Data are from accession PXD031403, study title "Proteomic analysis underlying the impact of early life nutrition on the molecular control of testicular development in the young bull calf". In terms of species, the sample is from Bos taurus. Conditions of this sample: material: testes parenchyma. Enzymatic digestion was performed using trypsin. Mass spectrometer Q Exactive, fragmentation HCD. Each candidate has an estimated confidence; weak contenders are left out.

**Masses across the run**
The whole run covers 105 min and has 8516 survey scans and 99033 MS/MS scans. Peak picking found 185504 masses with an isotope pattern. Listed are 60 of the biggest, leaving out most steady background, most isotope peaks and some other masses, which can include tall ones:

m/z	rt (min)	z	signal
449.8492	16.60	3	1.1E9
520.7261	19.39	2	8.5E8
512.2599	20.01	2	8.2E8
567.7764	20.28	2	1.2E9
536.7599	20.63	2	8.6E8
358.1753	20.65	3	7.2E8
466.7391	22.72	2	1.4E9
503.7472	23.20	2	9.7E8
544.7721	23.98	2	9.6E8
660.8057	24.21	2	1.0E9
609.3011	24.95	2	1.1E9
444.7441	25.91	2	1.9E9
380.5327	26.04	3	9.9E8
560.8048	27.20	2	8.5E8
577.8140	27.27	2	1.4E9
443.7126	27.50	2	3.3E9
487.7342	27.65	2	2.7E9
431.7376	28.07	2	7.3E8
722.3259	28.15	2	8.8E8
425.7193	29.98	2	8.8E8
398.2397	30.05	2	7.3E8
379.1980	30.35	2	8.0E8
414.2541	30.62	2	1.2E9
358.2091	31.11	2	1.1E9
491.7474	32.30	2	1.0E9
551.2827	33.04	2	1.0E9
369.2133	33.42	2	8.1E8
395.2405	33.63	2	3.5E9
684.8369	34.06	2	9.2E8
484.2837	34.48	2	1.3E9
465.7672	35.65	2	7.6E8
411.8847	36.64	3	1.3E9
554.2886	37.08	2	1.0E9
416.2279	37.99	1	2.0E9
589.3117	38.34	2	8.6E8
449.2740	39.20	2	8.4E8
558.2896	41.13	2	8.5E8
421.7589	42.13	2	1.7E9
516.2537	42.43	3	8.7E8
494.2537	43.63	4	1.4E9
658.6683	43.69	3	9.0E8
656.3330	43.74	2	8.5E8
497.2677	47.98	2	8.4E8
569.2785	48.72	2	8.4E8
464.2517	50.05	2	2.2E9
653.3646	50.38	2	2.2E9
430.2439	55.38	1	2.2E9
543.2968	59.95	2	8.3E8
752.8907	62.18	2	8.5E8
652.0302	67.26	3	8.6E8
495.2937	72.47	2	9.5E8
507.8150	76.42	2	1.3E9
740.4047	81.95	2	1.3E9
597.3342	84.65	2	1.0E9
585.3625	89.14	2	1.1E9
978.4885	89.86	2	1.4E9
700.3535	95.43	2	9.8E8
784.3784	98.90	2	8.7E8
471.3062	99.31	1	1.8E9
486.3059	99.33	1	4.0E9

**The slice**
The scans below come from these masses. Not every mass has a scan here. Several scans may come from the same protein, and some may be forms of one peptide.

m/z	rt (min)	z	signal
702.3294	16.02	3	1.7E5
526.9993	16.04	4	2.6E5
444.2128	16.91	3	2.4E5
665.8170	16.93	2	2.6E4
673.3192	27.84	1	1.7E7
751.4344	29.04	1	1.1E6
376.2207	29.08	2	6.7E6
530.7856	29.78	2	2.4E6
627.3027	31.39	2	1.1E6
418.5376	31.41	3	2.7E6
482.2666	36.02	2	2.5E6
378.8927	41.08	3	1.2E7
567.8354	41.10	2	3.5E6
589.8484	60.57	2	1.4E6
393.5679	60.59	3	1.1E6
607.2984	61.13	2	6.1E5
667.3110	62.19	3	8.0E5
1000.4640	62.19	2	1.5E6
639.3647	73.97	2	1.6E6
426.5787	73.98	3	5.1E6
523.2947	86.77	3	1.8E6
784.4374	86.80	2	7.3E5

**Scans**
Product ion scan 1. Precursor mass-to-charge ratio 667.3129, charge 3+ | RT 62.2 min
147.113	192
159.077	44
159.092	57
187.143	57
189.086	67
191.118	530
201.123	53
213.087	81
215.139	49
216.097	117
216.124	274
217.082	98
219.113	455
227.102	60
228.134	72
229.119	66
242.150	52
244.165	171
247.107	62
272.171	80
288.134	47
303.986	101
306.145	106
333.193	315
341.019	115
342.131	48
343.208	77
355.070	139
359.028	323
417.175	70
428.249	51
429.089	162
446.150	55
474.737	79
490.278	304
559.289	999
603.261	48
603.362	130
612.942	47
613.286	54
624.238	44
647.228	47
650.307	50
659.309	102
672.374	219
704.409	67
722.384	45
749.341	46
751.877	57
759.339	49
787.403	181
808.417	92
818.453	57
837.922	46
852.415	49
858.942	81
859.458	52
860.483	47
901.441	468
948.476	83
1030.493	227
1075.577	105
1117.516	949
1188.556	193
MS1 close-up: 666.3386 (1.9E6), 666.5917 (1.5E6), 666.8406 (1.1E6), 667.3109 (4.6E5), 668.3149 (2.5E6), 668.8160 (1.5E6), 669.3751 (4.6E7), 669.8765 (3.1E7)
Leading candidate: LNC[+57.0215]SQGYTEENTIFAPR (90%)
Source protein: Polysaccharide biosynthesis domain containing 1 (PBDC1, F1MV85)
Assignments:
mz,ion
228.134,b2
272.171,y2
343.208,y3
490.278,y4
603.261,b5
603.362,y5
704.409,y6
818.453,y7

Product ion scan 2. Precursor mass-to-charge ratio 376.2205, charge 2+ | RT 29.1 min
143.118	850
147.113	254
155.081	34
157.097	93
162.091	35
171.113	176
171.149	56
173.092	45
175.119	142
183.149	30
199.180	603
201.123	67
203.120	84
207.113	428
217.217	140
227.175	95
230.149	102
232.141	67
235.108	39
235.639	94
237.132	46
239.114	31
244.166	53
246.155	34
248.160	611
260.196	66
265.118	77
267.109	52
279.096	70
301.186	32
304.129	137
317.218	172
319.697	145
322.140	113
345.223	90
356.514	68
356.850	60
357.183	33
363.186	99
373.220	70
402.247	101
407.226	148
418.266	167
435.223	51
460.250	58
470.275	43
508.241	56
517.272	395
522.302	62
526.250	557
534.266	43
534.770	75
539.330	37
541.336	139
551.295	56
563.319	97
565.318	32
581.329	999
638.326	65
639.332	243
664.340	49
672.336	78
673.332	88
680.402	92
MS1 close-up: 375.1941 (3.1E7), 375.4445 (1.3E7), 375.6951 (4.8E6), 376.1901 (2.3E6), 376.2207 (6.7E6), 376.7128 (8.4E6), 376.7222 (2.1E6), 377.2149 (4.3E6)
Leading candidate: AVYTGIK (99%)
Source protein: Polysaccharide biosynthesis domain containing 1 (PBDC1, F1MV85)
Assignments:
mz,ion
143.118,a2
147.113,y1
171.113,b2
201.123,y4-NH3++
260.196,y2
304.129,YTG-H2O internal
317.218,y3
322.140,YTG internal
407.226,a4
418.266,y4
435.223,b4
563.319,y5-H2O
581.329,y5
680.402,y6

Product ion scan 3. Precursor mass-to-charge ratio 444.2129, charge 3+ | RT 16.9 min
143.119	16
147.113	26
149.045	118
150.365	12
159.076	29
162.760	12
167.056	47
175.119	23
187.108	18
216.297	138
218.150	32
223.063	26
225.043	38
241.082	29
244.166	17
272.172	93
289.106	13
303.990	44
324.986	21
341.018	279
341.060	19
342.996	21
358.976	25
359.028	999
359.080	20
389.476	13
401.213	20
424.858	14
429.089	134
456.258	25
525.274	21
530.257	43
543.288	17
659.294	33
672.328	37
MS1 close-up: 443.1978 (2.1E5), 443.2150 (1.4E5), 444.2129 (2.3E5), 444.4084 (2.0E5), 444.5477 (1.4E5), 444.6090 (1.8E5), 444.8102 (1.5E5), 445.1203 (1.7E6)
Leading candidate: ERVASEEEEPR (90%)
Source protein: RCSD domain containing 1 (RCSD1, A0AAA9TXA5)
Assignments:
mz,ion
175.119,y1
272.172,y2
401.213,y3
456.258,b4
525.274,b5-H2O
530.257,y4
543.288,b5
659.294,y5
672.328,b6

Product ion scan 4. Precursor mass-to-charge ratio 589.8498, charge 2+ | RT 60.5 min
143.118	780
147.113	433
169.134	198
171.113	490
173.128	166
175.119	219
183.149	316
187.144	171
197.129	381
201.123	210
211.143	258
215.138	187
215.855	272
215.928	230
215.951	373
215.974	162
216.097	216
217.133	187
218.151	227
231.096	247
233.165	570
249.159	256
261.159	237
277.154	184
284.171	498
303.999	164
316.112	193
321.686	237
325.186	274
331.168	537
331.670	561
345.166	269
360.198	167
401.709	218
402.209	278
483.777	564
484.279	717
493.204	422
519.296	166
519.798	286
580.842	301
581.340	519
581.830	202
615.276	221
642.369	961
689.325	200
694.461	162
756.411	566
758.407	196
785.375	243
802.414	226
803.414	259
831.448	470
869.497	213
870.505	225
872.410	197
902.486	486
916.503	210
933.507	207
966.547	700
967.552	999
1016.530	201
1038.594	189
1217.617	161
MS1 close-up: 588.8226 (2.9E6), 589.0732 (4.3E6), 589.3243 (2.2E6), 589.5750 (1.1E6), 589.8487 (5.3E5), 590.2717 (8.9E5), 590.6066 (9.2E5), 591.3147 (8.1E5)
Leading candidate: QDLQHLLIAK (90%)
Source protein: Cingulin like 1 (CGNL1, G5E5V6)
Assignments:
mz,ion
147.113,y1
201.123,y2-NH3
216.097,a2
218.151,y2
580.842,p-H2O++
581.340,p-NH3++
694.461,y6
831.448,b7-NH3

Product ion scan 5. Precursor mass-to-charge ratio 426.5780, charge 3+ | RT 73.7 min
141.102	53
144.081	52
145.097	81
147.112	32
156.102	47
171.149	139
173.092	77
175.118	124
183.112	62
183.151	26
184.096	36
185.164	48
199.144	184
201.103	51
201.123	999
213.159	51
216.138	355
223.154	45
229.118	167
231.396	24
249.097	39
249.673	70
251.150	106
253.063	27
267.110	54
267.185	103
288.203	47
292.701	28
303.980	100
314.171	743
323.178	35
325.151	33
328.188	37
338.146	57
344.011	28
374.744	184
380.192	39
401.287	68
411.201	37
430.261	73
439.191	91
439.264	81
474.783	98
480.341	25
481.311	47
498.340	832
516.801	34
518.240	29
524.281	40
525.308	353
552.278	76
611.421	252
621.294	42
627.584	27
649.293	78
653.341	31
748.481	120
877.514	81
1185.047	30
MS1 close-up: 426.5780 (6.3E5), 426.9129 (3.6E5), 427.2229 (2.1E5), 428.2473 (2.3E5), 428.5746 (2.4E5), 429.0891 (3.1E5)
Leading candidate: DLTAEHLPLLR (99%)
Source protein: m7GpppX diphosphatase (DCPS, Q8MJJ7)
Assignments:
mz,ion
145.097,TA-CO internal
173.092,TA internal
175.118,y1
201.123,a2
223.154,HL-CO internal
229.118,b2
249.097,EH-H2O internal
249.673,y4++
251.150,HL internal
267.110,EH internal
288.203,y2
325.151,b6-H2O++
338.146,AEH internal
374.744,y6++
380.192,EHL internal
401.287,y3
430.261,y7-H2O++
439.191,TAEH internal
439.264,y7++
474.783,y8++
481.311,y4-NH3
498.340,y4
516.801,y9-NH3++
525.308,y9++
611.421,y5
649.293,b6-H2O
748.481,y6
877.514,y7

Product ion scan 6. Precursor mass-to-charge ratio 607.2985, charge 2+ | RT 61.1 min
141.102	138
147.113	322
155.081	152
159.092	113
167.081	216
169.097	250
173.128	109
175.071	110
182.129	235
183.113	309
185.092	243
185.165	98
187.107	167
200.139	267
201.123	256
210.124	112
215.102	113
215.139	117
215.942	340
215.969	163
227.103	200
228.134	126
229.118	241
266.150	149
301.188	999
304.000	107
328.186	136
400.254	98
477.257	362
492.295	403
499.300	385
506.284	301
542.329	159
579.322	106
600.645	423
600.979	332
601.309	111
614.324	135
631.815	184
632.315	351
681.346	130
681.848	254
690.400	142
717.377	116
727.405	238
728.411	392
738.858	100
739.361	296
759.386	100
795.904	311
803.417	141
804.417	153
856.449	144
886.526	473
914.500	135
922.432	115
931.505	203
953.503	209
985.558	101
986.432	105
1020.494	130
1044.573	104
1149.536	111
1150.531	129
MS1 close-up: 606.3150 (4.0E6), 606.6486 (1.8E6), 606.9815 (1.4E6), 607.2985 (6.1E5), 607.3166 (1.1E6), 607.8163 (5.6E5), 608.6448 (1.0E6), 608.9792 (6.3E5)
Leading candidate: EMPELDPNLR (90%)
Source protein: S1 RNA-binding domain-containing protein 1 (SRBD1, G3N3X2)
Assignments:
mz,ion
477.257,y8++
499.300,y4
614.324,y5
727.405,y6
856.449,y7
953.503,y8
Apparently also in the isolation window: DSPSVWAAVPGK/2 at m/z 607.32, with y1 147.113, y3 301.188, y4 400.254, y6 542.329, y7 728.411

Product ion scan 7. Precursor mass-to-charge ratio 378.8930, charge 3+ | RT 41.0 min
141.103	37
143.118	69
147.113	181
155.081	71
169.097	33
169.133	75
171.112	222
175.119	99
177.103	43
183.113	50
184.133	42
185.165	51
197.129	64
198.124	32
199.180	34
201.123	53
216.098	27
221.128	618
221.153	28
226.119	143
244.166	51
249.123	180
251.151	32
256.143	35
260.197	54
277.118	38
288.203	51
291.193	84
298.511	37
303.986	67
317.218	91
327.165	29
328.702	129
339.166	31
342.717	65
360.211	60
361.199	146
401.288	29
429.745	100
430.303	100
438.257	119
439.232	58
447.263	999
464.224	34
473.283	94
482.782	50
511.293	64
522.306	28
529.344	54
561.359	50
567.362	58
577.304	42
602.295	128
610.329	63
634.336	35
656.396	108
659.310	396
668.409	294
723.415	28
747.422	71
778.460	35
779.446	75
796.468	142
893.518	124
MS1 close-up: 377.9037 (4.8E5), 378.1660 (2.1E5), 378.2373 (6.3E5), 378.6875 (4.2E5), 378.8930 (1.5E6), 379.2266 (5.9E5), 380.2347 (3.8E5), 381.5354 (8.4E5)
Leading candidate: LGAPQTHLGLK (99%)
Source protein: EF-hand domain-containing protein D2 (EFHD2, A5D7A0) (or a close relative)
Assignments:
mz,ion
141.103,AP-CO internal
143.118,a2
147.113,y1
169.097,AP internal
171.112,b2
198.124,PQ-CO internal
226.119,PQ internal
251.151,HL internal
260.197,y2
298.511,y8+++
317.218,y3
327.165,PQT internal
430.303,y4
438.257,y8-H2O++
447.263,y8++
464.224,PQTH internal
482.782,y9++
511.293,y10++
567.362,y5
668.409,y6
778.460,y7-H2O
779.446,y7-NH3
796.468,y7
893.518,y8

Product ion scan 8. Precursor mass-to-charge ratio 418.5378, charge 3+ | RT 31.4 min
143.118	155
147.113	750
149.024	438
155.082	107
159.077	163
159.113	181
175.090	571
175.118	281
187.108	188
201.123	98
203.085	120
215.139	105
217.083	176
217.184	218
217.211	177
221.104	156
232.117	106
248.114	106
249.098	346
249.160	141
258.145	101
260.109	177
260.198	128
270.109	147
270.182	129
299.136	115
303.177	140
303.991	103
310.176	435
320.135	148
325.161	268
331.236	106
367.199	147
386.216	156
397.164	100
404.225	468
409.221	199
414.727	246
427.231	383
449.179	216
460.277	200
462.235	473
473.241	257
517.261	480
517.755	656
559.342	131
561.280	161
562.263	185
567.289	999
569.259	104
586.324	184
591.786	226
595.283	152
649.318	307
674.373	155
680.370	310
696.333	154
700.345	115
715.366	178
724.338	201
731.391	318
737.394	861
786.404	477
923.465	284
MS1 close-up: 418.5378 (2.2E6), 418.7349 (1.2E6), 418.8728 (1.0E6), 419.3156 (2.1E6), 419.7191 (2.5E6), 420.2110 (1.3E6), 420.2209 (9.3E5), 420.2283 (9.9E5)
Leading candidate: AMQHAEIYYK (99%)
Source protein: Polysaccharide biosynthesis domain containing 1 (PBDC1, F1MV85)
Assignments:
mz,ion
147.113,y1
175.090,a2
203.085,b2
310.176,y2
397.164,MQH internal
462.235,y7++
473.241,y3
517.261,y8-H2O++
517.755,y8-NH3++
569.259,EIYY internal
586.324,y4
591.786,y9++
715.366,y5
786.404,y6
923.465,y7
Apparently also in the isolation window: VGIYTGAR/2 at m/z 418.74, with y1 175.118, b3 270.182, y3 303.177, y4 404.225, y5 567.289, y6 680.370, y7 737.394

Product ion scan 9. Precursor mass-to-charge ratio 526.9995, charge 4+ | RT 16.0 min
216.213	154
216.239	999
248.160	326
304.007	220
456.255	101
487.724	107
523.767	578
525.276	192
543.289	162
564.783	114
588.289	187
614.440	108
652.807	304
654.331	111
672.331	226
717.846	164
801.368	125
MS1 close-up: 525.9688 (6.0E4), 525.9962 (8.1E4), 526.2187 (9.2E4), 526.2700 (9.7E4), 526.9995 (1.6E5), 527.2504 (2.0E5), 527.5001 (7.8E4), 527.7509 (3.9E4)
Compared with scan 3, this peptide measures about 774.35 Da heavier. The peaks in common include that scan's b4, b5 and b6.
Leading candidate: ERVASEEEEPRQSSQDTK (90%)
Source protein: RCSD domain containing 1 (RCSD1, A0AAA9TXA5)
Assignments:
mz,ion
248.160,y2
456.255,b4
523.767,y9++
525.276,b5-H2O
543.289,b5
588.289,y10++
652.807,y11++
654.331,b6-H2O
672.331,b6
801.368,b7

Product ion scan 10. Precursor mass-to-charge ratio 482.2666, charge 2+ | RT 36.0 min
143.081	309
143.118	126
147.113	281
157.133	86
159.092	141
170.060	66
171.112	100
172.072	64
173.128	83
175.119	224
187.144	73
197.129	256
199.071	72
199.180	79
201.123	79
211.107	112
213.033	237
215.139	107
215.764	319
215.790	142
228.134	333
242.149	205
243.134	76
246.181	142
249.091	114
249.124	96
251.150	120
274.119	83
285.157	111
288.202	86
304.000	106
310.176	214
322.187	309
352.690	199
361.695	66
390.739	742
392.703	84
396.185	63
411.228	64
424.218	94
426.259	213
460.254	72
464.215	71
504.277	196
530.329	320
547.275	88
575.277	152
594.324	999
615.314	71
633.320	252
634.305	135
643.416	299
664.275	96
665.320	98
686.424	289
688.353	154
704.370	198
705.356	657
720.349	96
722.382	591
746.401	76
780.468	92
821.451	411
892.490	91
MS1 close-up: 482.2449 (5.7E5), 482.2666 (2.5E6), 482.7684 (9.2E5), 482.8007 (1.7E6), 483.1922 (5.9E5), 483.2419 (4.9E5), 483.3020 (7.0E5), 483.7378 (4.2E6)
Leading candidate: AAVQLGNYK (99%)
Source protein: Decorin (DCN, P21793)
Assignments:
mz,ion
143.081,b2
147.113,y1
242.149,b3
285.157,LGN internal
310.176,y2
361.695,y6++
411.228,y7++
424.218,y3
464.215,y4-NH3
594.324,y5
705.356,y6-NH3
722.382,y6
821.451,y7
892.490,y8
Apparently also in the isolation window: LAHLGVQVK/2 at m/z 482.80, with y2 246.181, b3 322.187, y5 530.329, y6 643.416, y7 780.468

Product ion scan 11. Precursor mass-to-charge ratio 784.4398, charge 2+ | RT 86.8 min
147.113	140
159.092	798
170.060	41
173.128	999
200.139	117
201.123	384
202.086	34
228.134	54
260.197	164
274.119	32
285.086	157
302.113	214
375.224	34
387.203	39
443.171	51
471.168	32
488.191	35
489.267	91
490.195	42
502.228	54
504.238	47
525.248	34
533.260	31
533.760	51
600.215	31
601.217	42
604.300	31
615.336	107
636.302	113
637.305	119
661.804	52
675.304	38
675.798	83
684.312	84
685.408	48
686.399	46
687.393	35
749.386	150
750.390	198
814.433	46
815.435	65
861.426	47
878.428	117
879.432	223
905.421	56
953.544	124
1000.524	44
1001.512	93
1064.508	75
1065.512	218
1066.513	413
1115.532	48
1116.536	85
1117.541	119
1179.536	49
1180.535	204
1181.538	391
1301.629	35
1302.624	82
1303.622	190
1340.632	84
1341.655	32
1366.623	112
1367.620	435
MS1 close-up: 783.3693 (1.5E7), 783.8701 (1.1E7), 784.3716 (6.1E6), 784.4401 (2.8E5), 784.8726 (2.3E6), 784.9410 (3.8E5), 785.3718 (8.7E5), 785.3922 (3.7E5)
Leading candidate: NLRIDILDPEELK (90%)
Source protein: Polysaccharide biosynthesis domain containing 1 (PBDC1, F1MV85)
Assignments:
mz,ion
147.113,y1
200.139,a2
228.134,b2
260.197,y2
615.336,y5
953.544,b8

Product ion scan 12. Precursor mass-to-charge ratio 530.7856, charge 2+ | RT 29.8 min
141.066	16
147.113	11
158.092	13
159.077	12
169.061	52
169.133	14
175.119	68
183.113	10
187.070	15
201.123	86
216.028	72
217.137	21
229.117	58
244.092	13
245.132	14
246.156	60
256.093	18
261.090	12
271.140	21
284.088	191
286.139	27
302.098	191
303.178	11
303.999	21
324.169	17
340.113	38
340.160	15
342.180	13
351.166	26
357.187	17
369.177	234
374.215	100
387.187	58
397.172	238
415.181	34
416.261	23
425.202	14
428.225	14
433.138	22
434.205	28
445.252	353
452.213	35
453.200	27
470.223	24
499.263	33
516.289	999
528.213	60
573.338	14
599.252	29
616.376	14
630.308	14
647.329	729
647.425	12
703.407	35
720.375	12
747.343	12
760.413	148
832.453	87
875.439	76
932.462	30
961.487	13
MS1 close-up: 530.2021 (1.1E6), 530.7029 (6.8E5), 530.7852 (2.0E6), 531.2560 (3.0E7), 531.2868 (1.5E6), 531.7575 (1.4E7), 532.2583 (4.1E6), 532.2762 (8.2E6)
Leading candidate: VEESTVLQR (90%)
Source protein: Cingulin like 1 (CGNL1, G5E5V6)
Assignments:
mz,ion
158.092,y1-NH3
175.119,y1
201.123,a2
229.117,b2
303.178,y2
416.261,y3
616.376,y5
703.407,y6
832.453,y7
961.487,y8

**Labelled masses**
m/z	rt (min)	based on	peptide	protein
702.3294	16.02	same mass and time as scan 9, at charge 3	ERVASEEEEPRQSSQDTK	RCSD1
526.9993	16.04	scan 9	ERVASEEEEPRQSSQDTK	RCSD1
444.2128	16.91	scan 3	ERVASEEEEPR	RCSD1
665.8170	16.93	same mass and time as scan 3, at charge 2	ERVASEEEEPR	RCSD1
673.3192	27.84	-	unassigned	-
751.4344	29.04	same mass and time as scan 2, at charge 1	AVYTGIK	PBDC1
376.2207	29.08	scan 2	AVYTGIK	PBDC1
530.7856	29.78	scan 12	VEESTVLQR	CGNL1
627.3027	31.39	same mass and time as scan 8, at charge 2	AMQHAEIYYK	PBDC1
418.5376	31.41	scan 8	AMQHAEIYYK	PBDC1
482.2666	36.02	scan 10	AAVQLGNYK	DCN
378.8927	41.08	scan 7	LGAPQTHLGLK	EFHD2 (or a close relative)
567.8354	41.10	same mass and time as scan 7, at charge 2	LGAPQTHLGLK	EFHD2 (or a close relative)
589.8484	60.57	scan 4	QDLQHLLIAK	CGNL1
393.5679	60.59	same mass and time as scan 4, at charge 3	QDLQHLLIAK	CGNL1
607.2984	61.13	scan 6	EMPELDPNLR	SRBD1
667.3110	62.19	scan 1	LNC[+57.0215]SQGYTEENTIFAPR	PBDC1
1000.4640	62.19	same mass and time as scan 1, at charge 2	LNC[+57.0215]SQGYTEENTIFAPR	PBDC1
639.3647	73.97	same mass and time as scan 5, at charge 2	DLTAEHLPLLR	DCPS
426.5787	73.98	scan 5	DLTAEHLPLLR	DCPS
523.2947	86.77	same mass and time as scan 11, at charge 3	NLRIDILDPEELK	PBDC1
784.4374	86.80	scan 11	NLRIDILDPEELK	PBDC1

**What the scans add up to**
- Scans 1, 2, 8 and 11: 4 peptides of Polysaccharide biosynthesis domain containing 1 (PBDC1, F1MV85). These scans cover residues 43-52, 81-93, 123-139 and 157-163 of its 219 residues.
- Scans 3 and 9: 2 peptides of RCSD domain containing 1 (RCSD1, A0AAA9TXA5). These scans cover residues 318-335 of its 409 residues.
- Scans 4 and 12: 2 peptides of Cingulin like 1 (CGNL1, G5E5V6). These scans cover residues 653-661 and 728-737 of its 1293 residues.